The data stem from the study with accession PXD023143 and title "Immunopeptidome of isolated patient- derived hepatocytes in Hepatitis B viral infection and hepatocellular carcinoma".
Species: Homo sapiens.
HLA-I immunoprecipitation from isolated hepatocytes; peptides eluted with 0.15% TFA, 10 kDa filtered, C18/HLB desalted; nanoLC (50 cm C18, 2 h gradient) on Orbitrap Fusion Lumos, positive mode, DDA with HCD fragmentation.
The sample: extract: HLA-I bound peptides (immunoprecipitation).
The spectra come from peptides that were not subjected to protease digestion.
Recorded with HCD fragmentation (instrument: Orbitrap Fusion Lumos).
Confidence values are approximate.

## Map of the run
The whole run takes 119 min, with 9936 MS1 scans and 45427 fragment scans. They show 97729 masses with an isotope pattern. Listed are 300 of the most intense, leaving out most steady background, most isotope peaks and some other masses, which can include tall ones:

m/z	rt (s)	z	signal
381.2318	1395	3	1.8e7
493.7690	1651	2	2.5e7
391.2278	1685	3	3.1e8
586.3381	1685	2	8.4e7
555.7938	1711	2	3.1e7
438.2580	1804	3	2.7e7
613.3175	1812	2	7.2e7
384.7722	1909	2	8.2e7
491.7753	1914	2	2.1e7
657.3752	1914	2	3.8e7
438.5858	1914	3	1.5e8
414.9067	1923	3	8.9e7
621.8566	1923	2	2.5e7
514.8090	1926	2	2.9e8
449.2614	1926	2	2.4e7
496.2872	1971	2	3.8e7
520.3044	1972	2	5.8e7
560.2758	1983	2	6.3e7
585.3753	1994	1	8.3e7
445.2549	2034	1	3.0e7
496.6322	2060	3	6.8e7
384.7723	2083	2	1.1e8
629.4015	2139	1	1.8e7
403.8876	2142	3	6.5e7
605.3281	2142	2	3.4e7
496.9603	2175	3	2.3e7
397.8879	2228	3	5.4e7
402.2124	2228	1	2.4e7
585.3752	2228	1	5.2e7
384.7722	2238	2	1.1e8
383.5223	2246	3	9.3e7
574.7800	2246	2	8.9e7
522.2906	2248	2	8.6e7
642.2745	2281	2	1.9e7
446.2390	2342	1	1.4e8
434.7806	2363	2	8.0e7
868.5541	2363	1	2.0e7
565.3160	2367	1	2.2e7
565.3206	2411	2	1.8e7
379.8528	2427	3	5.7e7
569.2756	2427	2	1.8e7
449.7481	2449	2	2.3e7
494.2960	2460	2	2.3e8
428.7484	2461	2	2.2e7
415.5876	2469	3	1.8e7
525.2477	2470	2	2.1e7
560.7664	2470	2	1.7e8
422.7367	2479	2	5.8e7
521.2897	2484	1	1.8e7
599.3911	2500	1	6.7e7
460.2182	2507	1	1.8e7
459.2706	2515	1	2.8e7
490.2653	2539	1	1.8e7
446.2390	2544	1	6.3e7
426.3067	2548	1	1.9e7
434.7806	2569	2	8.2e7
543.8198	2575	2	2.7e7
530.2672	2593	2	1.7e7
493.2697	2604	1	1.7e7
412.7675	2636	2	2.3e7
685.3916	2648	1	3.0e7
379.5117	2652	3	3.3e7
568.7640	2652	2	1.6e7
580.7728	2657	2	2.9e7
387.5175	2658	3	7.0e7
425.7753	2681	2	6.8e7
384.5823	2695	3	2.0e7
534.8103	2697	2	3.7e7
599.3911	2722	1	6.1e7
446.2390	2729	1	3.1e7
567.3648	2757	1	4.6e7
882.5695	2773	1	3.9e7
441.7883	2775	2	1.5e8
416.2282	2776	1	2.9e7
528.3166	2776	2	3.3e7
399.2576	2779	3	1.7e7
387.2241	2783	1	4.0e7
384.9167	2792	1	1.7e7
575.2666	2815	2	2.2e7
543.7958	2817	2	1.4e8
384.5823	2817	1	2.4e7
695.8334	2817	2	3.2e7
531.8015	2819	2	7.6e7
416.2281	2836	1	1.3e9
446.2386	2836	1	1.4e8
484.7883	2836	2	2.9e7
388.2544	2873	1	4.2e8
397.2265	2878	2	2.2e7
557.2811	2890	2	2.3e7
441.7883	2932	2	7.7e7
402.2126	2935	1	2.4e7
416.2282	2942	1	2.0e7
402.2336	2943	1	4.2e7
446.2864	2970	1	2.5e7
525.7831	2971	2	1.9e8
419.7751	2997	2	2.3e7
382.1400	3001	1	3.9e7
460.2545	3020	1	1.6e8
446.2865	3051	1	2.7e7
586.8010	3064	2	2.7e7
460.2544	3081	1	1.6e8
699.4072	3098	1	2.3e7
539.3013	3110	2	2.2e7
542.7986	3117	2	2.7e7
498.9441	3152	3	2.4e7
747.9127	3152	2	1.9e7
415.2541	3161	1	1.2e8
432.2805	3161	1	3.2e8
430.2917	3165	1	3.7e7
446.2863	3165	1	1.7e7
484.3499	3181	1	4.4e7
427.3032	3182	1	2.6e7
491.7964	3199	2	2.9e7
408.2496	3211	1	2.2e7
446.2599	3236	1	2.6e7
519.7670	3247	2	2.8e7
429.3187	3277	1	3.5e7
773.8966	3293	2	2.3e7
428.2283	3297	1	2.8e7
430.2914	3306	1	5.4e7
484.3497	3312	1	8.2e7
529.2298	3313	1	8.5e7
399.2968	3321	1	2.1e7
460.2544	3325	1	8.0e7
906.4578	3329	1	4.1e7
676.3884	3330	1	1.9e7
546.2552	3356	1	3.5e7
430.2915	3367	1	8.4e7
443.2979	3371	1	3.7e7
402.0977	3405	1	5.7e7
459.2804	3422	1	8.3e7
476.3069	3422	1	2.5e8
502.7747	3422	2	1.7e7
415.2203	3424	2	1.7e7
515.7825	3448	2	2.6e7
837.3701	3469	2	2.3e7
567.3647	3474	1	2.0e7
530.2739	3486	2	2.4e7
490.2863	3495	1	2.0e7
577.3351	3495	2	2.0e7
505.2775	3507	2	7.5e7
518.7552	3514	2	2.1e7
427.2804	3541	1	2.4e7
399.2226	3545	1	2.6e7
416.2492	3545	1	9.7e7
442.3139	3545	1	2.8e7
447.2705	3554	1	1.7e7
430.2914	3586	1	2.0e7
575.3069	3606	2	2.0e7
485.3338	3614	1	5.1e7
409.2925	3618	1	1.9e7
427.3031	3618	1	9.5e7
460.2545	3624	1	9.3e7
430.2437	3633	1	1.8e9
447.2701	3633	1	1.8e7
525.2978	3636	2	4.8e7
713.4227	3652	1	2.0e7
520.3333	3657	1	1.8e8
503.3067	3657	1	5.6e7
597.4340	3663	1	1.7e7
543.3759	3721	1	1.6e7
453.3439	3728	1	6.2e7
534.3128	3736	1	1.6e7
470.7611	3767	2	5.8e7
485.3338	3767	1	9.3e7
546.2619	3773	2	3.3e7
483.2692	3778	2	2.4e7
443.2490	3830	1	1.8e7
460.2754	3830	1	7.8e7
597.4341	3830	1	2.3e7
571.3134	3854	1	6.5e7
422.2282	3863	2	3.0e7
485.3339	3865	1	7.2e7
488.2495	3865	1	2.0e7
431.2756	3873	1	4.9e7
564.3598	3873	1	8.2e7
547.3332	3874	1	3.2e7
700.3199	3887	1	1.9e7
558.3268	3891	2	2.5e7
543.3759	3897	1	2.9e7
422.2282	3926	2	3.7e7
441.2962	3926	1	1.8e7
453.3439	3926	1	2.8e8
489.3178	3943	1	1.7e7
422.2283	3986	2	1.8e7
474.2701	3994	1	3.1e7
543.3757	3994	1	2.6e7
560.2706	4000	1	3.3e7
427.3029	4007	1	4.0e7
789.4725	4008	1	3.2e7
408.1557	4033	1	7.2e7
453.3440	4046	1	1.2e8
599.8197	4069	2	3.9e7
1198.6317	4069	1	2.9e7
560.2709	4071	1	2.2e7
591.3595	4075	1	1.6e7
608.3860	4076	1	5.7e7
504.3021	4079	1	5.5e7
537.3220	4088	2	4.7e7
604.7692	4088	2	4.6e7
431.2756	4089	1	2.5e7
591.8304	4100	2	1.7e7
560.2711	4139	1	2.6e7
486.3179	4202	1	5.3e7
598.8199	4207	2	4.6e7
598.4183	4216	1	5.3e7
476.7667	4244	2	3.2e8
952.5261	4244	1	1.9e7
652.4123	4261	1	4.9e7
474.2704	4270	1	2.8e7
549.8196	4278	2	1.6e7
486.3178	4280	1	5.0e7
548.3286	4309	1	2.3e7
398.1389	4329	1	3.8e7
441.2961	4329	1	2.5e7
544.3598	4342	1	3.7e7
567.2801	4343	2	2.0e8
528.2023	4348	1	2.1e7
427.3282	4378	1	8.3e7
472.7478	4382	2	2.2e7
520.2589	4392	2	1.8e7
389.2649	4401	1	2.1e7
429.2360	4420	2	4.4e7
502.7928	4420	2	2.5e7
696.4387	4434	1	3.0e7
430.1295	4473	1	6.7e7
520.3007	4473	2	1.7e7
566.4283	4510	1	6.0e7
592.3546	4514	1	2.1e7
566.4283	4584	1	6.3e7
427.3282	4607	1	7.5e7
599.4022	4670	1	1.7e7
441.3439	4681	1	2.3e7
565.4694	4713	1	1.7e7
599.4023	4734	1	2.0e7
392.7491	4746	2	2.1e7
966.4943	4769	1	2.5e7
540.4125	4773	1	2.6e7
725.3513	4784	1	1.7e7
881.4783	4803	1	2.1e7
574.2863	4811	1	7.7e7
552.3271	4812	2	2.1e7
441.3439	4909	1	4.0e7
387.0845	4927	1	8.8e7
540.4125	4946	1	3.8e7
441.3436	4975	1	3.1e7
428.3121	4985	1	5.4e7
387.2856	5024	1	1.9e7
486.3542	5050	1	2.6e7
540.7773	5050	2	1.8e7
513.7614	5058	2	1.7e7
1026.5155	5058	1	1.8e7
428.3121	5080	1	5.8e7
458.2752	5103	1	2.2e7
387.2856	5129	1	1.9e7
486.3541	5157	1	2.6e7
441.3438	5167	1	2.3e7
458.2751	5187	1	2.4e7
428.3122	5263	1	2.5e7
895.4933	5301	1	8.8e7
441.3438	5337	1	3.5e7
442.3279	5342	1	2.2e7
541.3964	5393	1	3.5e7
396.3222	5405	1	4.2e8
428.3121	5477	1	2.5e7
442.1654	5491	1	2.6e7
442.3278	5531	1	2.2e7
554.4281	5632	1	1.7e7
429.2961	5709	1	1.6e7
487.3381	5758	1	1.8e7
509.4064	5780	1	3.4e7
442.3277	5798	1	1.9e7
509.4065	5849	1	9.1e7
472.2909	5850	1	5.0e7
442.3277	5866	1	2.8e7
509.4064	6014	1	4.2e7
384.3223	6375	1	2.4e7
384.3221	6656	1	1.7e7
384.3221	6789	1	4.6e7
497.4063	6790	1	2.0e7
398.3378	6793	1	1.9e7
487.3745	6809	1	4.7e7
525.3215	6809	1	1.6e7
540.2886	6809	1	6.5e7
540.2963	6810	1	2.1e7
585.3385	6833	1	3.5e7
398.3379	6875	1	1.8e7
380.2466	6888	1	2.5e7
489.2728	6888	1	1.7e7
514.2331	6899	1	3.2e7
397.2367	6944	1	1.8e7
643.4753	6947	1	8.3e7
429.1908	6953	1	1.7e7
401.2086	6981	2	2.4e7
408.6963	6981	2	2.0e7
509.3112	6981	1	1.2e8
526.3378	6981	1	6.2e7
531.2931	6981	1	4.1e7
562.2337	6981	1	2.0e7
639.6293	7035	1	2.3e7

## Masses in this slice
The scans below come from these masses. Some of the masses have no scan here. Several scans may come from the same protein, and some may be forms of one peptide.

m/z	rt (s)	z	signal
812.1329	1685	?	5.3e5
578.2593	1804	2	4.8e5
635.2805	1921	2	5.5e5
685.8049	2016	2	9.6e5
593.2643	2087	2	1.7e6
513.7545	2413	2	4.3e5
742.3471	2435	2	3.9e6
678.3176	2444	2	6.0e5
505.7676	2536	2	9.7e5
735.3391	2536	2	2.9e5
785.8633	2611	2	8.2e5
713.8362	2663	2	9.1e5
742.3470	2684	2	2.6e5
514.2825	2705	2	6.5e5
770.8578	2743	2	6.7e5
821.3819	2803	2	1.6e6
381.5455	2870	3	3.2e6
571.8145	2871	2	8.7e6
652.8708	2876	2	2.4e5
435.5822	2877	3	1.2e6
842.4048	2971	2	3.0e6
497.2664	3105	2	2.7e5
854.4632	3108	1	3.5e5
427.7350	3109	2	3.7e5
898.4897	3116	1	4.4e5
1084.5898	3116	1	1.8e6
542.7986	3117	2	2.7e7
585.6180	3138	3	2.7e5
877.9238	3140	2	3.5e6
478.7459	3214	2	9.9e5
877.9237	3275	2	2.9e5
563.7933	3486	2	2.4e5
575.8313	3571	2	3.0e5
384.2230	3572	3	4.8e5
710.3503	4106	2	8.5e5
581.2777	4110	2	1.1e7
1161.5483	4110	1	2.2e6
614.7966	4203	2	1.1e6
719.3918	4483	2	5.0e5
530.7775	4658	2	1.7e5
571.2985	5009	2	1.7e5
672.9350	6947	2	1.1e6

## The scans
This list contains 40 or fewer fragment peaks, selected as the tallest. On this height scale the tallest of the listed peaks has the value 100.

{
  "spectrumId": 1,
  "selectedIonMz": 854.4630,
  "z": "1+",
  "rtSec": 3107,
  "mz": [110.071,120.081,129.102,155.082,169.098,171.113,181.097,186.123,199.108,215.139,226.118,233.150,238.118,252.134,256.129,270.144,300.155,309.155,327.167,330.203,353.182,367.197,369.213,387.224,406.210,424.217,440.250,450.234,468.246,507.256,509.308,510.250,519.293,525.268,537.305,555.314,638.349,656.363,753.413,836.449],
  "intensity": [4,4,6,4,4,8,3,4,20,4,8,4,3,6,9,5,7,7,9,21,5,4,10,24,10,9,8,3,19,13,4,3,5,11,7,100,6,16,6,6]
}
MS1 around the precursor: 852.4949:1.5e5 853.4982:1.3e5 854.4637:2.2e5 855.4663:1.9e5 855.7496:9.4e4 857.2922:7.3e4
Likeliest peptide: TPTPAGPTI 0.99
Source protein: KH domain-containing RNA-binding protein QKI (QKI, Q96PU8)
Annotation: 155.082: int. GP, 169.098: int. PA, 171.113: a2, 199.108: b2, 215.139: y2-H2O, 226.118: int. PAG, 233.150: y2, 238.118: int. GPT-H2O, 252.134: int. TPA-H2O, 256.129: int. GPT, 270.144: int. TPA, 300.155: b3, 327.167: int. TPAG, 330.203: y3, 367.197: int. PTPA, 369.213: y4-H2O, 387.224: y4, 424.217: int. PTPAG, 440.250: y5-H2O, 450.234: b5-H2O, 468.246: b5, 507.256: b6-H2O, 525.268: b6, 537.305: y6-H2O, 555.314: y6, 638.349: y7-H2O, 656.363: y7, 753.413: y8, 836.449: p-H2O

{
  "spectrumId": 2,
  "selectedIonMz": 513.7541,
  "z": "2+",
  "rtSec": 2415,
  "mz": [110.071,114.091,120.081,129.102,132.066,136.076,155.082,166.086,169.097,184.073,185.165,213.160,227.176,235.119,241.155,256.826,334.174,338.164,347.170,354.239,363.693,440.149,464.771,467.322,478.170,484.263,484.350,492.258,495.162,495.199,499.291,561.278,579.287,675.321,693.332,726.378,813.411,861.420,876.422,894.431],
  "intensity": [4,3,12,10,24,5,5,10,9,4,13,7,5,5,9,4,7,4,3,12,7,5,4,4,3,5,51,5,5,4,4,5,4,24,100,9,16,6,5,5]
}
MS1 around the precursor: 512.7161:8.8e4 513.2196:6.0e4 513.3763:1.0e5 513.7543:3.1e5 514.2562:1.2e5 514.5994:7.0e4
Likeliest peptide: HPAVSSNPAF 0.70; alternatively HPVASSNPAF 0.05
The order of two neighbouring residues is in doubt.
Annotation (top candidate): 110.071: Imm-H, 120.081: Imm-F, 166.086: y1, 169.097: int. PA, 235.119: b2, 334.174: y3, 338.164: b7-H2O^2, 347.170: b7^2, 492.258: b5, 561.278: b6-H2O, 579.287: b6, 675.321: b7-H2O, 693.332: b7, 861.420: b9

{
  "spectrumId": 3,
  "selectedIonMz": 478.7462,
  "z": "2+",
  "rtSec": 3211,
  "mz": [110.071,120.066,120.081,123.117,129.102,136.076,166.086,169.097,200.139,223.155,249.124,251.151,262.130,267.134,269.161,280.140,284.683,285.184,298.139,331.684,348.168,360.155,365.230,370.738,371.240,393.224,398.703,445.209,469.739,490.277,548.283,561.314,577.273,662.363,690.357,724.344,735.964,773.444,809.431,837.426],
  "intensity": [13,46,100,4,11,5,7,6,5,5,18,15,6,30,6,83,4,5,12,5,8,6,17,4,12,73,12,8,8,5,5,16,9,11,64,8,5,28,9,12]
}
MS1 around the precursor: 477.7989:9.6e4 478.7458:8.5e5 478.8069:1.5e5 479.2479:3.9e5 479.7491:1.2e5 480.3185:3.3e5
Likeliest peptide: AAHLPAEFT 0.99
Source protein: Hemoglobin subunit alpha (HBA1, P69905) (or a close relative)
Annotation: 110.071: Imm-H, 120.066: y1, 120.081: Imm-F, 169.097: int. PA, 223.155: int. HL-CO, 249.124: y2-H2O, 251.151: int. HL, 262.130: b3-H2O, 267.134: y2, 280.140: b3, 298.139: int. PAE, 365.230: a4, 393.224: b4, 398.703: y7-H2O^2, 445.209: int. PAEF, 469.739: p-H2O^2, 490.277: b5, 561.314: b6, 662.363: a7, 690.357: b7, 809.431: a8, 837.426: b8

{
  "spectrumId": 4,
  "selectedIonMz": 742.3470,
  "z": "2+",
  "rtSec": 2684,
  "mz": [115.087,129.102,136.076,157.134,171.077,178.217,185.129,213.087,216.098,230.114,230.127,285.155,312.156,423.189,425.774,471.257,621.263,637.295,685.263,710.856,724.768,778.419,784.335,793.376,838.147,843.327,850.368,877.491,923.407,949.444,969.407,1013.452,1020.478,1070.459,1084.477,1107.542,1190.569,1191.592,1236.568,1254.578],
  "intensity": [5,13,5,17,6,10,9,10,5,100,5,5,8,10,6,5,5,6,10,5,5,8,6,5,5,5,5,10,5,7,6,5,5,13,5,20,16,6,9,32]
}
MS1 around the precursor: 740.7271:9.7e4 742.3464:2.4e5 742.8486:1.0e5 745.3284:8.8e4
Likeliest peptide: ALTNAVAHVDDM[Oxidation]PN 0.99
Source protein: Hemoglobin subunit alpha (HBA1, P69905) (or a close relative)
Annotation: 157.134: a2, 185.129: b2, 213.087: y2-NH3, 216.098: int. TN, 230.114: y2, 285.155: int. NAV, 471.257: b5, 778.419: b8, 843.327: y7, 850.368: y8-CH4SO, 877.491: b9, 949.444: y9-CH4SO, 1020.478: y10-CH4SO, 1084.477: y10, 1107.542: b11, 1236.568: b12-H2O, 1254.578: b12

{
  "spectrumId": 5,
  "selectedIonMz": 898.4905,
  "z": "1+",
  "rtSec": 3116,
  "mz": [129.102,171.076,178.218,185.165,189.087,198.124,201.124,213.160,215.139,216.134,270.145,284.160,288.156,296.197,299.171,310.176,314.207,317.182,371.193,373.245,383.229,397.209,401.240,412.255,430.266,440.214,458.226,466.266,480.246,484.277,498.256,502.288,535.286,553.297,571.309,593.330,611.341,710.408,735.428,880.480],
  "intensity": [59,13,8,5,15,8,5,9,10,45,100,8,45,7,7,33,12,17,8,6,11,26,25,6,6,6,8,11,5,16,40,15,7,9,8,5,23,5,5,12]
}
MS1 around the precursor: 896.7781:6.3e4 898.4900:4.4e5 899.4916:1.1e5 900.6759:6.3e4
Likeliest peptide: STVLTSKY 0.99
Source protein: Hemoglobin subunit alpha (HBA1, P69905) (or a close relative)
Annotation: 185.165: int. VL-CO, 189.087: b2, 198.124: int. SK-H2O, 201.124: int. TV, 213.160: int. VL, 215.139: int. LT, 216.134: int. SK, 288.156: b3, 296.197: int. TVL-H2O, 299.171: int. TSK-H2O, 310.176: y2, 314.207: int. TVL, 317.182: int. TSK, 373.245: a4, 383.229: b4-H2O, 397.209: y3, 401.240: b4, 430.266: int. LTSK, 480.246: y4-H2O, 484.277: b5-H2O, 498.256: y4, 502.288: b5, 571.309: b6-H2O, 593.330: y5-H2O, 611.341: y5, 710.408: y6, 880.480: p-H2O

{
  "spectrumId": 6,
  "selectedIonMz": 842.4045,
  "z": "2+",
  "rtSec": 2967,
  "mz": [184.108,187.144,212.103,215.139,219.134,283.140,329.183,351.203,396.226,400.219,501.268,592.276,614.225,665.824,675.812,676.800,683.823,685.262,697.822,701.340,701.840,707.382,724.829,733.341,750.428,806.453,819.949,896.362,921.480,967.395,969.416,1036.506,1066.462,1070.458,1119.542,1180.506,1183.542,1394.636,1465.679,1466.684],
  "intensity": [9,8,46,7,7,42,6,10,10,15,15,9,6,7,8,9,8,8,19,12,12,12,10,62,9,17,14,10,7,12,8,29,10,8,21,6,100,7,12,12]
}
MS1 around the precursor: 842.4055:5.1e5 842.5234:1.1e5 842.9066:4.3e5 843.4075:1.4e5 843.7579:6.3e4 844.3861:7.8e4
Likeliest peptide: LTNAVAHVDDM[Oxidation]PNALS 0.99
Source protein: Hemoglobin subunit alpha (HBA1, P69905) (or a close relative)
Annotation: 184.108: int. PN-CO, 187.144: a2, 212.103: int. PN, 215.139: b2, 219.134: y2, 283.140: int. PNA, 329.183: b3, 396.226: int. PNAL, 400.219: b4, 501.268: y5, 592.276: b11^2, 697.822: b13^2, 707.382: b7, 724.829: b14-NH3^2, 733.341: b14^2, 806.453: b8, 921.480: b9, 1036.506: b10, 1119.542: b11-CH4SO, 1183.542: b11, 1394.636: b13, 1465.679: b14, 1466.684: b14 13C

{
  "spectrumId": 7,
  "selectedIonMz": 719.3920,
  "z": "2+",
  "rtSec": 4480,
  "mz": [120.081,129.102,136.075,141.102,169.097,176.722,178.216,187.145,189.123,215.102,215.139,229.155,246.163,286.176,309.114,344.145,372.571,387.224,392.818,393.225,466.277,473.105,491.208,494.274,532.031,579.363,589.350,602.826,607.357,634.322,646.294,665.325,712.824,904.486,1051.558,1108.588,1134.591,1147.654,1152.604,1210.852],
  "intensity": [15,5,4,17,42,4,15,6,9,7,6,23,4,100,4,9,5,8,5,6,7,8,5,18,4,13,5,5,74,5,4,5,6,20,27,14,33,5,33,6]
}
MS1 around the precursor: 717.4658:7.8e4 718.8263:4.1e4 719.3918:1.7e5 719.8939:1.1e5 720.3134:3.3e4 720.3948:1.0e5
Likeliest peptide: TLAAHLPAEFTPAV 0.99
Source protein: Hemoglobin subunit alpha (HBA1, P69905) (or a close relative)
Annotation: 120.081: Imm-F, 141.102: int. PA-CO, 169.097: int. PA, 187.145: a2, 189.123: y2, 215.139: b2, 286.176: b3, 387.224: y4, 393.225: int. LAAH, 466.277: a5, 494.274: b5, 579.363: a6, 589.350: b6-H2O, 607.357: b6, 904.486: b9, 1051.558: b10, 1134.591: b11-H2O, 1152.604: b11

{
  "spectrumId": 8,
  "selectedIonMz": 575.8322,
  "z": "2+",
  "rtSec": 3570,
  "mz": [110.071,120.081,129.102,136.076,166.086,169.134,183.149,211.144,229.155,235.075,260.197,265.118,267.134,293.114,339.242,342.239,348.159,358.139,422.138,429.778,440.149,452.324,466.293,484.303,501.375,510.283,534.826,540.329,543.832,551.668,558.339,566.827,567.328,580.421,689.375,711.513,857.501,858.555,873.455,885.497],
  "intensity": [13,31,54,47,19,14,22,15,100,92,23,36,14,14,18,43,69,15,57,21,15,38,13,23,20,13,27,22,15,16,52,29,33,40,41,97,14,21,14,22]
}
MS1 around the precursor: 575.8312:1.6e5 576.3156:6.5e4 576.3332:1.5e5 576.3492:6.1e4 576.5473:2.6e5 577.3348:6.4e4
Likeliest peptide: EYM[Oxidation]PIKLKI 0.99
Source protein: Protein strawberry notch homolog 1 (SBNO1, A3KN83)
Annotation: 136.076: Imm-Y, 260.197: y2, 265.118: a2, 293.114: b2, 339.242: int. PIK, 422.138: b3-H2O, 429.778: y7^2, 440.149: b3, 452.324: int. PIKL, 501.375: y4, 510.283: b8^2, 543.832: p-CH4SO^2, 566.827: p-H2O^2, 567.328: p-H2O^2 13C, 580.421: int. PIKLK, 711.513: y6, 858.555: y7, 873.455: b7-H2O

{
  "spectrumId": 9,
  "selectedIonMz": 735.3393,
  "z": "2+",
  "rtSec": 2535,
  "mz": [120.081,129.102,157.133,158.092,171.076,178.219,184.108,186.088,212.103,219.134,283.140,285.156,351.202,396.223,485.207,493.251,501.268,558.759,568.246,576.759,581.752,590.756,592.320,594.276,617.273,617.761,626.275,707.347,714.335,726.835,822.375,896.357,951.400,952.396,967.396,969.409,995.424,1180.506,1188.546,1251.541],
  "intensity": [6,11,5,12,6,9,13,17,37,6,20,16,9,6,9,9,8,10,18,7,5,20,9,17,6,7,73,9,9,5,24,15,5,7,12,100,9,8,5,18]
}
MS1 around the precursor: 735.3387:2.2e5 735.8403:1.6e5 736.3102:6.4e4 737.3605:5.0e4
Relative to scan 6, the neutral mass is about 214.13 Da lighter. Shared peaks include that scan's y2 and y5. Moved by the same mass: scan 6's b4 to 186.088 (b2 here), b7 to 493.251 (b5 here), b8 to 592.320 (b6 here), b9 to 707.347 (b7 here), b10 to 822.375 (b8 here).
Likeliest peptide: NAVAHVDDM[Oxidation]PNALS 0.99
Source protein: Hemoglobin subunit alpha (HBA1, P69905) (or a close relative)
Annotation: 158.092: a2, 184.108: int. PN-CO, 186.088: b2, 212.103: int. PN, 219.134: y2, 283.140: int. PNA, 285.156: b3, 396.223: int. PNAL, 485.207: b9^2, 493.251: b5, 501.268: y5, 581.752: b11-H2O^2, 590.756: b11^2, 592.320: b6, 617.273: b12-H2O^2, 617.761: b12-NH3^2, 626.275: b12^2, 707.347: b7, 822.375: b8, 951.400: b9-H2O, 969.409: b9, 1180.506: b11, 1251.541: b12

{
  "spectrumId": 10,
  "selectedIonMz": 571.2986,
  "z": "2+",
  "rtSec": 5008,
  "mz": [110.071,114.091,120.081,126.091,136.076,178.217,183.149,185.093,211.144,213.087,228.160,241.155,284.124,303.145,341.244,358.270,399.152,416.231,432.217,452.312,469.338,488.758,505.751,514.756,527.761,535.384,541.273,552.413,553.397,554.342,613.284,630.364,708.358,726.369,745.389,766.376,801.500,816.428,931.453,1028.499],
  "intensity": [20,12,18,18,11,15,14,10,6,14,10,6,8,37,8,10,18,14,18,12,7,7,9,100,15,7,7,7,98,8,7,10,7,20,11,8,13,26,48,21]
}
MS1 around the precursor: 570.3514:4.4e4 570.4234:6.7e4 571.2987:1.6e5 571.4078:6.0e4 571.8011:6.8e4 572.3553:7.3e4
Likeliest peptide: LPDADTLLHF 0.99
Source protein: Adenomatous polyposis coli protein (APC, P25054)
Annotation: 110.071: Imm-H, 120.081: Imm-F, 183.149: a2, 185.093: int. PD-CO, 211.144: b2, 213.087: int. PD, 284.124: int. PDA, 303.145: y2, 399.152: int. PDAD, 416.231: y3, 488.758: b9^2, 505.751: y9-H2O^2, 514.756: y9^2, 613.284: b6, 630.364: y5, 708.358: b7-H2O, 726.369: b7, 745.389: y6, 816.428: y7, 931.453: y8, 1028.499: y9

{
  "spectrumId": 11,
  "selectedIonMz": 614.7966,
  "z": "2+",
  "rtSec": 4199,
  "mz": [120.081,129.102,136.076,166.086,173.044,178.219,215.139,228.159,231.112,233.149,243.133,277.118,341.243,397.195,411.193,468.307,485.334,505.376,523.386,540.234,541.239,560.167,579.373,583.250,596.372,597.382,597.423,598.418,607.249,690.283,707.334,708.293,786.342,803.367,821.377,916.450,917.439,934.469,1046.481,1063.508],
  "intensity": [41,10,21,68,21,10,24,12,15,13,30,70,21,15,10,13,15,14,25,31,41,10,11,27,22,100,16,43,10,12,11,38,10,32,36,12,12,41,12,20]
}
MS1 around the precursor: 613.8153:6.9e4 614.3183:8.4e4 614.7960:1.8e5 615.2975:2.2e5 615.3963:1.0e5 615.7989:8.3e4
Likeliest peptide: NPEEHTILEF 0.99
Source protein: UDP-glucuronic acid decarboxylase 1 (UXS1, Q8NBZ7)
Annotation: 120.081: Imm-F, 166.086: y1, 215.139: int. TI, 243.133: int. LE, 277.118: y2-H2O, 411.193: b7^2, 607.249: b5, 690.283: b6-H2O, 707.334: int. PEEHTI, 708.293: b6, 803.367: b7-H2O, 821.377: b7, 916.450: b8-H2O, 917.439: b8-NH3, 934.469: b8, 1046.481: b9-NH3, 1063.508: b9

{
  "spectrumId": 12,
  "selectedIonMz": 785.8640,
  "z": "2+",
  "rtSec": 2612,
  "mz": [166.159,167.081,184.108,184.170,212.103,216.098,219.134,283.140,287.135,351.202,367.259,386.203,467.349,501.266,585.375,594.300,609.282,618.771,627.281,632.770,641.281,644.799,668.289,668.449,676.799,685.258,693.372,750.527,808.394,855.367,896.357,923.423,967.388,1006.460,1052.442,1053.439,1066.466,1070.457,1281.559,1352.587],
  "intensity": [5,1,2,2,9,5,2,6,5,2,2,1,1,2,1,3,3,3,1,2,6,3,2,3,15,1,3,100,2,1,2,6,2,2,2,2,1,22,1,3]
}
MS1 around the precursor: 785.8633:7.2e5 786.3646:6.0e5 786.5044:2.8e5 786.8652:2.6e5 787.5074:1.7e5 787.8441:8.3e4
Compared with scan 9, the neutral mass is about 101.05 Da heavier. Shared peaks include scan 9's y2 and y5. Shifted by that mass: that scan's b2 to 287.135 (b3 here), b3 to 386.203 (b4 here), b5 to 594.300 (b6 here), b6 to 693.372 (b7 here), b7 to 808.394 (b8 here).
Likeliest peptide: TNAVAHVDDM[Oxidation]PNALS 0.99
Source protein: Hemoglobin subunit alpha (HBA1, P69905) (or a close relative)
Annotation: 216.098: b2, 219.134: y2, 283.140: int. PNA, 287.135: b3, 386.203: b4, 501.266: y5, 594.300: b6, 632.770: b12-NH3^2, 641.281: b12^2, 668.289: b13-NH3^2, 676.799: b13^2, 693.372: b7, 808.394: b8, 923.423: b9, 1006.460: b10-CH4SO, 1052.442: b10-H2O, 1053.439: b10-NH3, 1070.457: b10, 1281.559: b12, 1352.587: b13

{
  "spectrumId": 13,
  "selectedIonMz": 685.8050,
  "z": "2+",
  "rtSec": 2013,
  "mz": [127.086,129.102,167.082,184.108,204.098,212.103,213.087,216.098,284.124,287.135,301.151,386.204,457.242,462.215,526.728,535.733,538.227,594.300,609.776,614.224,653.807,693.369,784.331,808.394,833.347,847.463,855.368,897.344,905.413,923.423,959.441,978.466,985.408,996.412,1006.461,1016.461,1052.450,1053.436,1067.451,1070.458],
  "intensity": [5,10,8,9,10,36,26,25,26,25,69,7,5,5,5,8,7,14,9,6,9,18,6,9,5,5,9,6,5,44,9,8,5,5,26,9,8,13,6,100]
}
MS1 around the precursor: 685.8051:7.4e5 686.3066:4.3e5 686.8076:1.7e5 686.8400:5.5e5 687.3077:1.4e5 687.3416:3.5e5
Compared with scan 12, this peptide measures about 200.12 Da lighter. Shared peaks include scan 12's b2, b3, b4, b6, b7, b8, b9 and b10. Shifted by that mass: scan 12's y5 to 301.151 (y3 here).
Likeliest peptide: TNAVAHVDDM[Oxidation]PNA 0.99
Source protein: Hemoglobin subunit alpha (HBA1, P69905) (or a close relative)
Annotation: 184.108: int. PN-CO, 204.098: y2, 212.103: int. PN, 216.098: b2, 284.124: y3-NH3, 287.135: b3, 301.151: y3, 386.204: b4, 457.242: b5, 462.215: b9^2, 526.728: b10-H2O^2, 535.733: b10^2, 594.300: b6, 653.807: p-CH4SO^2, 693.369: b7, 808.394: b8, 897.344: y8-NH3, 905.413: b9-H2O, 923.423: b9, 985.408: y9, 1006.461: b10-CH4SO, 1052.450: b10-H2O, 1053.436: b10-NH3, 1067.451: y10-NH3, 1070.458: b10

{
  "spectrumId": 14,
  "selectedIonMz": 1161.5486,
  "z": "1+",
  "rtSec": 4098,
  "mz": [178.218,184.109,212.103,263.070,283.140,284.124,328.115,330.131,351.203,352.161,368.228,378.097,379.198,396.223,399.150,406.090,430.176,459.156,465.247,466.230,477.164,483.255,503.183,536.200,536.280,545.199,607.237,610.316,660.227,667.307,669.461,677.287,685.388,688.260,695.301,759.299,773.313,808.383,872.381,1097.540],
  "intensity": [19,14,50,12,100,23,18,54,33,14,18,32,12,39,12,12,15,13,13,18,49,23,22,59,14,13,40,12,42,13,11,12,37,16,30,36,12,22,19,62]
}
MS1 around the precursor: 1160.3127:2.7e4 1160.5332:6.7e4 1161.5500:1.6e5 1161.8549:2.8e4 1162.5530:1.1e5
Likeliest peptide: VDDM[Oxidation]PNALSAL 0.99
Source protein: Hemoglobin subunit alpha (HBA1, P69905) (or a close relative)
Annotation: 330.131: b3, 477.164: b4, 685.388: y7, 688.260: b6, 695.301: b7-CH4SO, 759.299: b7, 808.383: b8-CH4SO, 872.381: b8, 1097.540: p-CH4SO

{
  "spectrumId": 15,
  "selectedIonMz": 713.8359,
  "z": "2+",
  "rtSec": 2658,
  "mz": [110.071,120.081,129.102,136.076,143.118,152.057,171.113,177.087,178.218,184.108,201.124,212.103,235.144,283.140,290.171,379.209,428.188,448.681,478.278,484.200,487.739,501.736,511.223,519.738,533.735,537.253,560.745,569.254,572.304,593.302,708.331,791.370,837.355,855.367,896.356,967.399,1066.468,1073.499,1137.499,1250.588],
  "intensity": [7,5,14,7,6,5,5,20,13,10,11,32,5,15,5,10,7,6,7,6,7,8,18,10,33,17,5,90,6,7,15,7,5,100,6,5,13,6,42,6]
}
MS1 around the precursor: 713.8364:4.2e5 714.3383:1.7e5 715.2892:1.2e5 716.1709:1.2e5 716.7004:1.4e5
Likeliest peptide: AVAHVDDM[Oxidation]PNALSA 0.99
Source protein: Hemoglobin subunit alpha (HBA1, P69905) (or a close relative)
Annotation: 110.071: Imm-H, 143.118: a2, 171.113: b2, 177.087: y2, 184.108: int. PN-CO, 201.124: int. LS, 212.103: int. PN, 283.140: int. PNA, 290.171: y3, 379.209: b4, 428.188: b8^2, 478.278: b5, 533.735: b10^2, 560.745: b11-NH3^2, 569.254: b11^2, 572.304: y6, 593.302: b6, 708.331: b7, 791.370: b8-CH4SO, 837.355: b8-H2O, 855.367: b8, 1066.468: b10, 1073.499: b11-CH4SO, 1137.499: b11, 1250.588: b12

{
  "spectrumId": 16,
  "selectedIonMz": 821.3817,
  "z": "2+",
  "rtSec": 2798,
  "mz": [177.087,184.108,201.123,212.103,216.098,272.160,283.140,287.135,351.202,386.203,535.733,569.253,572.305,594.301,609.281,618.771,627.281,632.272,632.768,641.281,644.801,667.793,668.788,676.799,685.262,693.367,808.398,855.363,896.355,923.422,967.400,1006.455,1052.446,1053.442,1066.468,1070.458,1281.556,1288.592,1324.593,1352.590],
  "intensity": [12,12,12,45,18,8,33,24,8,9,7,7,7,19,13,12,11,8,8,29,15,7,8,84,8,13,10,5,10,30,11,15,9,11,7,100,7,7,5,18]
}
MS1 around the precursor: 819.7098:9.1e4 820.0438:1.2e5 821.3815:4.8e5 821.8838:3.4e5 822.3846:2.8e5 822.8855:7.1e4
Against scan 12, this peptide measures about 71.04 Da heavier. The peaks in common include that scan's b7, b8, b9, b10, b12, b12^2, b13 and b13^2. Shifted by that mass: scan 12's y5 to 572.305 (y6 here).
Likeliest peptide: TNAVAHVDDM[Oxidation]PNALSA 0.99
Source protein: Hemoglobin subunit alpha (HBA1, P69905) (or a close relative)
Annotation: 177.087: y2, 184.108: int. PN-CO, 201.123: int. LS, 212.103: int. PN, 216.098: b2, 272.160: y3-H2O, 283.140: int. PNA, 287.135: b3, 386.203: b4, 535.733: b10^2, 572.305: y6, 594.301: b6, 632.272: b12-H2O^2, 632.768: b12-NH3^2, 641.281: b12^2, 667.793: b13-H2O^2, 676.799: b13^2, 693.367: b7, 808.398: b8, 923.422: b9, 1006.455: b10-CH4SO, 1052.446: b10-H2O, 1053.442: b10-NH3, 1070.458: b10, 1281.556: b12, 1288.592: b13-CH4SO, 1324.593: a13, 1352.590: b13

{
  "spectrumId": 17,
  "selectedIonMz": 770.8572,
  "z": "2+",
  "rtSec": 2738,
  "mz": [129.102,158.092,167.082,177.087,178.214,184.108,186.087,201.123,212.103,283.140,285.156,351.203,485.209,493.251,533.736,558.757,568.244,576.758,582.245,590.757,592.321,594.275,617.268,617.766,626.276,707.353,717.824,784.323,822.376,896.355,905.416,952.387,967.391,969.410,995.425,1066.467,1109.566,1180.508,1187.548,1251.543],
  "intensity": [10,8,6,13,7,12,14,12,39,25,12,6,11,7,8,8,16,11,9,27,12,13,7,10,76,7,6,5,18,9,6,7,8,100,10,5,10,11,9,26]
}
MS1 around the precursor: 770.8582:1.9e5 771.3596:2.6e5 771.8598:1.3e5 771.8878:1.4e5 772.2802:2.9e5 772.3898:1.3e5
Against scan 9, this peptide measures about 71.04 Da heavier. Shared peaks include that scan's b7, b8, b9, b9^2, b11, b11^2, b12 and b12^2.
Likeliest peptide: NAVAHVDDM[Oxidation]PNALSA 0.99
Source protein: Hemoglobin subunit alpha (HBA1, P69905) (or a close relative)
Annotation: 158.092: a2, 177.087: y2, 184.108: int. PN-CO, 186.087: b2, 201.123: int. LS, 212.103: int. PN, 283.140: int. PNA, 285.156: b3, 485.209: b9^2, 493.251: b5, 533.736: b10^2, 582.245: b11-NH3^2, 590.757: b11^2, 592.321: b6, 617.268: b12-H2O^2, 617.766: b12-NH3^2, 626.276: b12^2, 707.353: b7, 717.824: b14-NH3^2, 822.376: b8, 905.416: b9-CH4SO, 952.387: b9-NH3, 969.410: b9, 1066.467: b10, 1180.508: b11, 1187.548: b12-CH4SO, 1251.543: b12

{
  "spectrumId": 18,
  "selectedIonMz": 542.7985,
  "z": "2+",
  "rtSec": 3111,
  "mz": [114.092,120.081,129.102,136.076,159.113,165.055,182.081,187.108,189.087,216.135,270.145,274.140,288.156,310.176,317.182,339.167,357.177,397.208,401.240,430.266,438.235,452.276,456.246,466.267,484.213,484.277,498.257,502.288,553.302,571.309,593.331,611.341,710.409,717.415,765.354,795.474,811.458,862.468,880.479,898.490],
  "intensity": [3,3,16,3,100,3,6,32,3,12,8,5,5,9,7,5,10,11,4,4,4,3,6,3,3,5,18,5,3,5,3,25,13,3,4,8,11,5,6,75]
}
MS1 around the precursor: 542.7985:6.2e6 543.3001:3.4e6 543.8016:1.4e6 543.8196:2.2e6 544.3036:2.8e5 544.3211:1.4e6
Relative to scan 5, this peptide measures about 186.10 Da heavier. The peaks in common include scan 5's y2, y3, y4, y5 and y6.
Likeliest peptide: SVSTVLTSKY 0.99
Source protein: Hemoglobin subunit alpha (HBA1, P69905) (or a close relative)
Annotation: 136.076: Imm-Y, 159.113: a2, 182.081: y1, 187.108: b2, 189.087: int. ST, 216.135: int. SK, 270.145: int. VST-H2O, 274.140: b3, 288.156: int. VST, 310.176: y2, 317.182: int. TSK, 357.177: b4-H2O, 397.208: y3, 401.240: int. STVL, 430.266: int. LTSK, 456.246: b5-H2O, 498.257: y4, 593.331: y5-H2O, 611.341: y5, 710.409: y6, 811.458: y7, 880.479: y8-H2O, 898.490: y8

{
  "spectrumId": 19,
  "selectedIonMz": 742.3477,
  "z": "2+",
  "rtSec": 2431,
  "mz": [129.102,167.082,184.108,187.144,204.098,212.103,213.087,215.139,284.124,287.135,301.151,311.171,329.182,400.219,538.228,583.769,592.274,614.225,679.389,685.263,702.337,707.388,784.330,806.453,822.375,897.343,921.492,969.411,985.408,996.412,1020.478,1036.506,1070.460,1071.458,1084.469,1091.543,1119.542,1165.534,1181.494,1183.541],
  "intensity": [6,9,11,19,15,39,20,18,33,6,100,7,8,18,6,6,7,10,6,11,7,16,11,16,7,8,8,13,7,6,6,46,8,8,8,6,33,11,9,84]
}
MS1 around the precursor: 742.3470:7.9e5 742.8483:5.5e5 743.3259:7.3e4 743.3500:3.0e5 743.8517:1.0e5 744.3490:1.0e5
Relative to scan 13, the neutral mass is about 113.09 Da heavier. The peaks in common include that scan's y2, y3 and y9. Moved by the same mass: scan 13's b2 to 329.182 (b3 here), b3 to 400.219 (b4 here), b6 to 707.388 (b7 here), b7 to 806.453 (b8 here), b9 to 1036.506 (b10 here).
Likeliest peptide: LTNAVAHVDDM[Oxidation]PNA 0.99
Source protein: Hemoglobin subunit alpha (HBA1, P69905) (or a close relative)
Annotation: 184.108: int. PN-CO, 187.144: a2, 204.098: y2, 212.103: int. PN, 215.139: b2, 284.124: y3-NH3, 287.135: int. TNA, 301.151: y3, 311.171: b3-H2O, 329.182: b3, 400.219: b4, 592.274: b11^2, 679.389: a7, 707.388: b7, 806.453: b8, 897.343: y8-NH3, 985.408: y9, 1020.478: y10-CH4SO, 1036.506: b10, 1084.469: y10, 1119.542: b11-CH4SO, 1165.534: b11-H2O, 1183.541: b11

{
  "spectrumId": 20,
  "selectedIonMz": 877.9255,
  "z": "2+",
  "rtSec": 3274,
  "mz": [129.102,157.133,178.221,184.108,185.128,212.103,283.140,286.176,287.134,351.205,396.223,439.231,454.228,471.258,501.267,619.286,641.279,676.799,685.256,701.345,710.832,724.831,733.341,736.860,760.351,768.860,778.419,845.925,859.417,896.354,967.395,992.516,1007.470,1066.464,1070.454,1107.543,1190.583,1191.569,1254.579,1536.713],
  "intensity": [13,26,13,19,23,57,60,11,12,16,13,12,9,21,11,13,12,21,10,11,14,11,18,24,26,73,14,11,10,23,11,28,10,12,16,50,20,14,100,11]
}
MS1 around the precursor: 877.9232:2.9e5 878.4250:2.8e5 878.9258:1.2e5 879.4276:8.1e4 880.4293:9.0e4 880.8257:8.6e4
Against scan 6, the neutral mass is about 71.04 Da heavier. The peaks in common include that scan's y5. Shifted by that mass: that scan's b2 to 286.176 (b3 here), b4 to 471.258 (b5 here), b7 to 778.419 (b8 here), b9 to 992.516 (b10 here), b10 to 1107.543 (b11 here).
Likeliest peptide: ALTNAVAHVDDM[Oxidation]PNALS 0.99
Source protein: Hemoglobin subunit alpha (HBA1, P69905) (or a close relative)
Annotation: 157.133: a2, 184.108: int. PN-CO, 185.128: b2, 212.103: int. PN, 283.140: int. PNA, 286.176: b3, 287.134: int. TNA, 396.223: int. PNAL, 454.228: b5-NH3, 471.258: b5, 501.267: y5, 724.831: b14-NH3^2, 733.341: b14^2, 760.351: b15-NH3^2, 768.860: b15^2, 778.419: b8, 845.925: p-CH4SO^2, 992.516: b10, 1107.543: b11, 1190.583: b12-CH4SO, 1254.579: b12, 1536.713: b15

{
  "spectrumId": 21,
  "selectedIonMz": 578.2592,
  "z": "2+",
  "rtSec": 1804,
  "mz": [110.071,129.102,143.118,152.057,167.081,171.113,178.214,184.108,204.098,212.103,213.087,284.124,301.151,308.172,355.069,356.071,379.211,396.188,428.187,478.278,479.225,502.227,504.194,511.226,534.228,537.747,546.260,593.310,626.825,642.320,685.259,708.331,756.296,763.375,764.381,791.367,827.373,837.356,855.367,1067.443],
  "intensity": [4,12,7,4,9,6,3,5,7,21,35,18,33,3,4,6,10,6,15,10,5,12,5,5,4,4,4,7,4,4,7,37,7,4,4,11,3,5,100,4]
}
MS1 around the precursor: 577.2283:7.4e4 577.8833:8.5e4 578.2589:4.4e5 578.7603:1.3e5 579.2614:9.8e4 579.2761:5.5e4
Relative to scan 13, this peptide measures about 215.09 Da lighter. Shared peaks include that scan's y2 and y3. Moved by the same mass: scan 13's b4 to 171.113 (b2 here), b6 to 379.211 (b4 here), b7 to 478.278 (b5 here), b8 to 593.310 (b6 here), b9 to 708.331 (b7 here).
Likeliest peptide: AVAHVDDM[Oxidation]PNA 0.99
Source protein: Hemoglobin subunit alpha (HBA1, P69905) (or a close relative)
Annotation: 110.071: Imm-H, 143.118: a2, 171.113: b2, 184.108: int. PN-CO, 204.098: y2, 212.103: int. PN, 284.124: y3-NH3, 301.151: y3, 308.172: int. VAH, 379.211: b4, 428.187: b8^2, 478.278: b5, 534.228: y10-NH3^2, 546.260: p-CH4SO^2, 593.310: b6, 708.331: b7, 791.367: b8-CH4SO, 827.373: a8, 837.356: b8-H2O, 855.367: b8, 1067.443: y10-NH3

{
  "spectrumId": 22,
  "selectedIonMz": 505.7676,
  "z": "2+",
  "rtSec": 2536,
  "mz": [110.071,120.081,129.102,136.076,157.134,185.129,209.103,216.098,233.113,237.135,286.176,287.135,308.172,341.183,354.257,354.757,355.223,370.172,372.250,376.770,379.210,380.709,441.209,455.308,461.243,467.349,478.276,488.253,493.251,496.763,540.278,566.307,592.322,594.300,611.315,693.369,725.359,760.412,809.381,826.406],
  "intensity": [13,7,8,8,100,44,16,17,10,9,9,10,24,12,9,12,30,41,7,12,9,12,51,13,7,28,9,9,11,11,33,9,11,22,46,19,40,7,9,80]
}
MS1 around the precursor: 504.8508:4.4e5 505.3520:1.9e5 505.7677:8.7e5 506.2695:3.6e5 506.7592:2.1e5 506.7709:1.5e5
Against scan 4, the neutral mass is about 473.16 Da lighter. The peaks in common include that scan's b2. Shifted by that mass: that scan's y7 to 370.172 (y3 here), y10 to 611.315 (y6 here).
Likeliest peptide: ALTNAVAHVD 0.99
Source protein: Hemoglobin subunit alpha (HBA1, P69905) (or a close relative)
Annotation: 110.071: Imm-H, 157.134: a2, 185.129: b2, 209.103: int. AH, 216.098: int. TN, 233.113: y2, 237.135: int. HV, 286.176: b3, 287.135: int. TNA, 308.172: int. VAH, 370.172: y3, 379.210: int. AVAH, 380.709: b8-H2O^2, 441.209: y4, 461.243: y9-H2O^2, 496.763: p-H2O^2, 540.278: y5, 611.315: y6, 725.359: y7, 760.412: b8-H2O, 809.381: y8-NH3, 826.406: y8

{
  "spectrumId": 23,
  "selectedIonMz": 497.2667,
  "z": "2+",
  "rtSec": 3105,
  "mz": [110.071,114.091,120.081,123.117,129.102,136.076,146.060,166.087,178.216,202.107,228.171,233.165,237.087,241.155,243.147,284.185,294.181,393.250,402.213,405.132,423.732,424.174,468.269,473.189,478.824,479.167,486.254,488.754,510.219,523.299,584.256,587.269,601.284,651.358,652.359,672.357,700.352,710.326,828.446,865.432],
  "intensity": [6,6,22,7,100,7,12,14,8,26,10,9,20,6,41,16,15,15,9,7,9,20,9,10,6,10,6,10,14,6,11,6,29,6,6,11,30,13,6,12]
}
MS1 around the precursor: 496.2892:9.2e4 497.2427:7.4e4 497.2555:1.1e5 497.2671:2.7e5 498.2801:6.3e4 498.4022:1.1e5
Likeliest peptide: KDEIDVKF 0.99
Source protein: Mitochondrial inner membrane m-AAA protease component AFG3L2 (AFG3L2, Q9Y4W6)
Annotation: 120.081: Imm-F, 166.087: y1, 294.181: y2, 393.250: y3, 473.189: int. DEID, 486.254: b4, 488.754: p-NH3^2, 584.256: b5-NH3, 601.284: b5, 672.357: a6, 700.352: b6, 828.446: b7, 865.432: y7

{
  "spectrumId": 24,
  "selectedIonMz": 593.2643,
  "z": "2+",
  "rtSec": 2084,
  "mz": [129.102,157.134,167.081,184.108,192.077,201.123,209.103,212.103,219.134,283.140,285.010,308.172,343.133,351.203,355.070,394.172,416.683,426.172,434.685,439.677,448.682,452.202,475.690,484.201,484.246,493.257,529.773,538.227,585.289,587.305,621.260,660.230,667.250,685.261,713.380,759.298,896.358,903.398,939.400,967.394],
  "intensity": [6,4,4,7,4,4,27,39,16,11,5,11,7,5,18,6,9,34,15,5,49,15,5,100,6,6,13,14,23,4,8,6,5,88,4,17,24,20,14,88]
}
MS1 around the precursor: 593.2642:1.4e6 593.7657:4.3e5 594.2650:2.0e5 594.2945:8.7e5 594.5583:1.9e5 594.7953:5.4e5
Against scan 9, this peptide measures about 284.15 Da lighter. The peaks in common include that scan's y2. Shifted by that mass, divided by the ion's charge: that scan's b5 to 209.103 (b2 here), b6 to 308.172 (b3 here), b8 to 538.227 (b5 here), b9 to 685.261 (b6 here), b9^2 to 343.133 (b6^2 here).
Likeliest peptide: AHVDDM[Oxidation]PNALS 0.99
Source protein: Hemoglobin subunit alpha (HBA1, P69905) (or a close relative)
Annotation: 184.108: int. PN-CO, 201.123: y2-H2O, 209.103: b2, 212.103: int. PN, 219.134: y2, 283.140: int. PNA, 308.172: b3, 343.133: b6^2, 439.677: b8-H2O^2, 448.682: b8^2, 475.690: b9-NH3^2, 484.201: b9^2, 484.246: y5-NH3, 538.227: b5, 621.260: b6-CH4SO, 667.250: b6-H2O, 685.261: b6, 896.358: b8, 903.398: b9-CH4SO, 939.400: a9, 967.394: b9

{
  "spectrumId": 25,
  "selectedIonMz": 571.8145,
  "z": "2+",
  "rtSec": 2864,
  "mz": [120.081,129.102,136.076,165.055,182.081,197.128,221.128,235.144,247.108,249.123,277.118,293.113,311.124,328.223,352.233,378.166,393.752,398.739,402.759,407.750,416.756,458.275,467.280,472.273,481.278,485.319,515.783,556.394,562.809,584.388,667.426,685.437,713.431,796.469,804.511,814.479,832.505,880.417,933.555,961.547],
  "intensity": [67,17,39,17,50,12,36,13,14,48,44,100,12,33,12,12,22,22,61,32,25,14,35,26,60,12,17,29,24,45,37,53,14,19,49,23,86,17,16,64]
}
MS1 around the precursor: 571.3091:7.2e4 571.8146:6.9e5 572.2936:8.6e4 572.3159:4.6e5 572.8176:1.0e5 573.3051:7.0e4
Likeliest peptide: RVKTVTFEY 0.99
Source protein: Cytosolic 10-formyltetrahydrofolate dehydrogenase (ALDH1L1, O75891)
Annotation: 120.081: Imm-F, 136.076: Imm-Y, 182.081: y1, 221.128: int. TF-CO, 249.123: int. TF, 277.118: int. FE, 293.113: y2-H2O, 311.124: y2, 378.166: int. TFE, 407.750: b7-H2O^2, 416.756: b7^2, 472.273: b8-H2O^2, 481.278: b8^2, 485.319: b4, 556.394: a5, 562.809: p-H2O^2, 584.388: b5, 667.426: b6-H2O, 685.437: b6, 804.511: a7, 832.505: b7, 933.555: a8, 961.547: b8

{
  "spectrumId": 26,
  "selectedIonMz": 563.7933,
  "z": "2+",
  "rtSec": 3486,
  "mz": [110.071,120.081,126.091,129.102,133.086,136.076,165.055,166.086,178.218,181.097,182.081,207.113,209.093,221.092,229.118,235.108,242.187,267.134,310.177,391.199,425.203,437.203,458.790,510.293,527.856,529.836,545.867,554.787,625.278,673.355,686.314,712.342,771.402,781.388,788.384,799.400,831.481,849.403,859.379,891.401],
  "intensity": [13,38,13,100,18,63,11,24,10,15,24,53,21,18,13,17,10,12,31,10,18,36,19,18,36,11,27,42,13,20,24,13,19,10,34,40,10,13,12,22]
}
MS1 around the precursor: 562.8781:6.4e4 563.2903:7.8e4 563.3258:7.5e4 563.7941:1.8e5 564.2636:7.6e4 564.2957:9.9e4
Likeliest peptide: QPIDYSLKY 0.99
Source protein: Adenomatous polyposis coli protein (APC, P25054)
Annotation: 136.076: Imm-Y, 182.081: y1, 209.093: b2-NH3, 310.177: y2, 437.203: b4-NH3, 510.293: y4, 554.787: p-H2O^2, 673.355: y5, 686.314: b6-H2O, 788.384: y6, 799.400: b7-H2O

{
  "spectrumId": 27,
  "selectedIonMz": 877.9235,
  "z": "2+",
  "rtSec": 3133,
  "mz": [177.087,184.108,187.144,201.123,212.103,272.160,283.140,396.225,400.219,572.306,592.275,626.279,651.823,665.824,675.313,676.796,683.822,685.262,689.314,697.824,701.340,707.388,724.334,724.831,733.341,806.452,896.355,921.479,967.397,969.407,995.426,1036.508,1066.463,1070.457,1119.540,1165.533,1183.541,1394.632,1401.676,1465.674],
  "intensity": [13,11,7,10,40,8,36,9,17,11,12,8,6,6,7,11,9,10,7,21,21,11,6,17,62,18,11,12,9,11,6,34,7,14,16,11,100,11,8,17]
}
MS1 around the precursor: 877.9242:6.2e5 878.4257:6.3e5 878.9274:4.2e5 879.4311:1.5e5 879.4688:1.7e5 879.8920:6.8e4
Against scan 6, this peptide measures about 71.04 Da heavier. The peaks in common include scan 6's b9, b10, b11, b11^2, b13, b13^2, b14 and b14^2. Shifted by that mass: that scan's y5 to 572.306 (y6 here).
Likeliest peptide: LTNAVAHVDDM[Oxidation]PNALSA 0.99
Source protein: Hemoglobin subunit alpha (HBA1, P69905) (or a close relative)
Annotation: 177.087: y2, 184.108: int. PN-CO, 187.144: a2, 201.123: int. LS, 212.103: int. PN, 272.160: y3-H2O, 283.140: int. PNA, 396.225: int. PNAL, 400.219: b4, 572.306: y6, 592.275: b11^2, 689.314: b13-NH3^2, 697.824: b13^2, 707.388: b7, 724.334: b14-H2O^2, 724.831: b14-NH3^2, 733.341: b14^2, 806.452: b8, 921.479: b9, 1036.508: b10, 1119.540: b11-CH4SO, 1165.533: b11-H2O, 1183.541: b11, 1394.632: b13, 1401.676: b14-CH4SO, 1465.674: b14

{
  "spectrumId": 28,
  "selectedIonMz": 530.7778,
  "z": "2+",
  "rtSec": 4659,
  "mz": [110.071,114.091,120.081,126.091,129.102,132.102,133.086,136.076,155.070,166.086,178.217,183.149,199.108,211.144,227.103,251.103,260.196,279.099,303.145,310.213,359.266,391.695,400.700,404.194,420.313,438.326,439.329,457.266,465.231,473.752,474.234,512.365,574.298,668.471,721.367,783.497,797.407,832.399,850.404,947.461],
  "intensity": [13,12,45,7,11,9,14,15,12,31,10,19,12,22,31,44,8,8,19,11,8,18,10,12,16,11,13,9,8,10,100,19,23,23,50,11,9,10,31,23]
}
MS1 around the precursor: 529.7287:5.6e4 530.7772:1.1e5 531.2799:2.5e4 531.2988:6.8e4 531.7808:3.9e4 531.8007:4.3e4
Likeliest peptide: LPEFGITHF 0.99
Source protein: Fermitin family homolog 2 (FERMT2, Q96AC1)
Annotation: 110.071: Imm-H, 120.081: Imm-F, 166.086: y1, 183.149: a2, 199.108: int. PE-CO, 211.144: b2, 227.103: int. PE, 303.145: y2, 404.194: y3, 465.231: y8-H2O^2, 474.234: y8^2, 574.298: y5, 721.367: y6, 832.399: y7-H2O, 850.404: y7, 947.461: y8

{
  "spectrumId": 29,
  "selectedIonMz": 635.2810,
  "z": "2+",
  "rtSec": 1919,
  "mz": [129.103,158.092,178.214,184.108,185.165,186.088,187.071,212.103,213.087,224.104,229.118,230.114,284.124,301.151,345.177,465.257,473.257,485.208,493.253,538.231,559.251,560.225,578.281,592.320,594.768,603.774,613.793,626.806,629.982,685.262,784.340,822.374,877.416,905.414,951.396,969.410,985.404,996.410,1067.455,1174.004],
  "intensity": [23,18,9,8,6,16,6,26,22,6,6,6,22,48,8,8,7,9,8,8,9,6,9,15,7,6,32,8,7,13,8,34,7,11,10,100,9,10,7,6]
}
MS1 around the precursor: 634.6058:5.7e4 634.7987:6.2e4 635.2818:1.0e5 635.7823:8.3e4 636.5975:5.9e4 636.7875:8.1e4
Against scan 13, the neutral mass is about 101.05 Da lighter. The peaks in common include scan 13's y3 and y9. Moved by the same mass: that scan's b3 to 186.088 (b2 here), b6 to 493.253 (b5 here), b7 to 592.320 (b6 here), b9 to 822.374 (b8 here), b10 to 969.410 (b9 here).
Likeliest peptide: NAVAHVDDM[Oxidation]PNA 0.99
Source protein: Hemoglobin subunit alpha (HBA1, P69905) (or a close relative)
Annotation: 158.092: a2, 184.108: int. PN-CO, 186.088: b2, 187.071: y2-NH3, 212.103: int. PN, 284.124: y3-NH3, 301.151: y3, 465.257: a5, 485.208: b9^2, 493.253: b5, 592.320: b6, 822.374: b8, 905.414: b9-CH4SO, 951.396: b9-H2O, 969.410: b9, 985.404: y9, 1067.455: y10-NH3

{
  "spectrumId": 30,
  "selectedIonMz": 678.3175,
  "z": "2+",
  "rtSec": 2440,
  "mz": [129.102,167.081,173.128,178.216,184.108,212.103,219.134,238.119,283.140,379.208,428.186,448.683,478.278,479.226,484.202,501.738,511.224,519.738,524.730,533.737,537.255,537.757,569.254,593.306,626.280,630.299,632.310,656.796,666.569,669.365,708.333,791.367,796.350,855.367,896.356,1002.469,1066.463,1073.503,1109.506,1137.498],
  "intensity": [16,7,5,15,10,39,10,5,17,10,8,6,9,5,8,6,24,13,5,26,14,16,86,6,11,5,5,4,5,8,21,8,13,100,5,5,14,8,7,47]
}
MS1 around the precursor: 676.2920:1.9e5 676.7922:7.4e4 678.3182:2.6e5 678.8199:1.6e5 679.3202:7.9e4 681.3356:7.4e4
Compared with scan 15, this peptide measures about 71.04 Da lighter. Recurring here: that scan's b6, b7, b8, b8^2, b10, b10^2, b11 and b11^2. Shifted by that mass: that scan's y3 to 219.134 (y2 here).
Likeliest peptide: AVAHVDDM[Oxidation]PNALS 0.99
Source protein: Hemoglobin subunit alpha (HBA1, P69905) (or a close relative)
Annotation: 184.108: int. PN-CO, 212.103: int. PN, 219.134: y2, 283.140: int. PNA, 379.208: b4, 428.186: b8^2, 478.278: b5, 524.730: b10-H2O^2, 533.737: b10^2, 569.254: b11^2, 593.306: b6, 630.299: y6-H2O, 708.333: b7, 791.367: b8-CH4SO, 855.367: b8, 1002.469: b10-CH4SO, 1066.463: b10, 1073.503: b11-CH4SO, 1109.506: a11, 1137.498: b11

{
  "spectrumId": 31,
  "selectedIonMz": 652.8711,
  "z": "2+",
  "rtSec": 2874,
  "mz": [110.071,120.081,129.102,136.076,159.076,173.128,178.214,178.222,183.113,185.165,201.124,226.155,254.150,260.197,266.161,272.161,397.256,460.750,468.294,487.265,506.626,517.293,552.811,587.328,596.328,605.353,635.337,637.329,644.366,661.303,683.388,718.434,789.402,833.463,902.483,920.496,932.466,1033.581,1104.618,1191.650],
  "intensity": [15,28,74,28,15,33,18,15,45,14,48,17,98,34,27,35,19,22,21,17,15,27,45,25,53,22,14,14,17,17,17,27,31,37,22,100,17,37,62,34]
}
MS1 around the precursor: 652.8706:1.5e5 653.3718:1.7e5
Likeliest peptide: LSALSDLHAHKL 0.99
Source protein: Hemoglobin subunit alpha (HBA1, P69905) (or a close relative)
Annotation: 110.071: Imm-H, 159.076: int. SA, 173.128: a2, 183.113: b2-H2O, 201.124: b2, 254.150: b3-H2O, 260.197: y2, 266.161: int. HK, 272.161: b3, 397.256: y3, 460.750: y8^2, 468.294: y4, 517.293: y9^2, 552.811: y10^2, 587.328: b11^2, 596.328: y11^2, 605.353: y5, 718.434: y6, 833.463: y7, 902.483: y8-H2O, 920.496: y8, 1033.581: y9, 1104.618: y10, 1191.650: y11

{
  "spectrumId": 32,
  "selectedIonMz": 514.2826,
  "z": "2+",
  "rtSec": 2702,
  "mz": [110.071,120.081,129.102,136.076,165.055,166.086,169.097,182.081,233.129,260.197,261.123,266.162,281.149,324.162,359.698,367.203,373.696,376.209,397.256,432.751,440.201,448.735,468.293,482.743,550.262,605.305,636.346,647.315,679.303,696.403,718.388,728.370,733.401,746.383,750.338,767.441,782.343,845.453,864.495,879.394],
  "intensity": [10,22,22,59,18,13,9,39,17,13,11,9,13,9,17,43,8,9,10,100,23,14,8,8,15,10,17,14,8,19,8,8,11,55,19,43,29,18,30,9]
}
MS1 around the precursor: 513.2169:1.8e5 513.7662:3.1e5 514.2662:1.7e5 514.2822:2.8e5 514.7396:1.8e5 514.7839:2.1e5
Likeliest peptide: YPADLAHKI 0.99
Source protein: Adenomatous polyposis coli protein (APC, P25054)
Annotation: 110.071: Imm-H, 136.076: Imm-Y, 169.097: int. PA, 233.129: a2, 260.197: y2, 261.123: b2, 266.162: int. HK, 397.256: y3, 432.751: y8^2, 448.735: b8^2, 468.293: y4, 605.305: int. PADLAH, 696.403: y6, 767.441: y7, 864.495: y8

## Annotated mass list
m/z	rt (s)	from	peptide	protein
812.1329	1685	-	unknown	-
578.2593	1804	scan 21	AVAHVDDM[Oxidation]PNA	HBA1 (or a close relative)
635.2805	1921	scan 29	NAVAHVDDM[Oxidation]PNA	HBA1 (or a close relative)
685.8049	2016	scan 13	TNAVAHVDDM[Oxidation]PNA	HBA1 (or a close relative)
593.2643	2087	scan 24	AHVDDM[Oxidation]PNALS	HBA1 (or a close relative)
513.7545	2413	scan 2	HPAVSSNPAF (uncertain)	-
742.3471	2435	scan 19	LTNAVAHVDDM[Oxidation]PNA	HBA1 (or a close relative)
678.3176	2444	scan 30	AVAHVDDM[Oxidation]PNALS	HBA1 (or a close relative)
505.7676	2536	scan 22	ALTNAVAHVD	HBA1 (or a close relative)
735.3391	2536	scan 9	NAVAHVDDM[Oxidation]PNALS	HBA1 (or a close relative)
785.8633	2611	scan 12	TNAVAHVDDM[Oxidation]PNALS	HBA1 (or a close relative)
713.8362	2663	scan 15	AVAHVDDM[Oxidation]PNALSA	HBA1 (or a close relative)
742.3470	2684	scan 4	ALTNAVAHVDDM[Oxidation]PN	HBA1 (or a close relative)
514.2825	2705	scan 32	YPADLAHKI	APC
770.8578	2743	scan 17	NAVAHVDDM[Oxidation]PNALSA	HBA1 (or a close relative)
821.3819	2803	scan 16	TNAVAHVDDM[Oxidation]PNALSA	HBA1 (or a close relative)
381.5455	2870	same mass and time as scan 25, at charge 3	RVKTVTFEY	ALDH1L1
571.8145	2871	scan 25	RVKTVTFEY	ALDH1L1
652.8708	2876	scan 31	LSALSDLHAHKL	HBA1 (or a close relative)
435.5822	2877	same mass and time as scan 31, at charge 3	LSALSDLHAHKL	HBA1 (or a close relative)
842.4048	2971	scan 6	LTNAVAHVDDM[Oxidation]PNALS	HBA1 (or a close relative)
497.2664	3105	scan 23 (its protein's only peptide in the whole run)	KDEIDVKF	AFG3L2 (rests on one peptide)
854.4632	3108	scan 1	TPTPAGPTI	QKI
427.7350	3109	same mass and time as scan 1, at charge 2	TPTPAGPTI	QKI
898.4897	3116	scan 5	STVLTSKY	HBA1 (or a close relative)
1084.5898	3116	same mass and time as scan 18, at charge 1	SVSTVLTSKY	HBA1 (or a close relative)
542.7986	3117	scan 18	SVSTVLTSKY	HBA1 (or a close relative)
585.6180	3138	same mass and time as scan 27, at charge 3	LTNAVAHVDDM[Oxidation]PNALSA	HBA1 (or a close relative)
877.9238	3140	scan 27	LTNAVAHVDDM[Oxidation]PNALSA	HBA1 (or a close relative)
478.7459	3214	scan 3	AAHLPAEFT	HBA1 (or a close relative)
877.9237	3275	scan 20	ALTNAVAHVDDM[Oxidation]PNALS	HBA1 (or a close relative)
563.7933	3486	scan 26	QPIDYSLKY	APC
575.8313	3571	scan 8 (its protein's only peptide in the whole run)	EYM[Oxidation]PIKLKI	SBNO1 (rests on one peptide)
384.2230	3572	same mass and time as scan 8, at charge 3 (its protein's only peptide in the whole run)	EYM[Oxidation]PIKLKI	SBNO1 (rests on one peptide)
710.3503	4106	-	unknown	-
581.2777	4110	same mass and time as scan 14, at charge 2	VDDM[Oxidation]PNALSAL	HBA1 (or a close relative)
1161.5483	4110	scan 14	VDDM[Oxidation]PNALSAL	HBA1 (or a close relative)
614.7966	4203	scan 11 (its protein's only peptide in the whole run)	NPEEHTILEF	UXS1 (rests on one peptide)
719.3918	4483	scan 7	TLAAHLPAEFTPAV	HBA1 (or a close relative)
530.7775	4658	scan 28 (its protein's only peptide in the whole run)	LPEFGITHF	FERMT2 (rests on one peptide)
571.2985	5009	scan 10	LPDADTLLHF	APC
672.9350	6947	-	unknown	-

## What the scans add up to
- Scans 3, 4, 5, 6, 7, 9, 12, 13, 14, 15, 16, 17, 18, 19, 20, 21, 22, 24, 27, 29, 30 and 31: 22 peptides of Hemoglobin subunit alpha (HBA1, P69905). These scans cover residues 66-92, 109-122 and 132-141 of its 142 residues.
- Scans 10, 26 and 32: 3 peptides of Adenomatous polyposis coli protein (APC, P25054). These scans cover residues 1000-1008, 1175-1183 and 1482-1491 of its 2843 residues.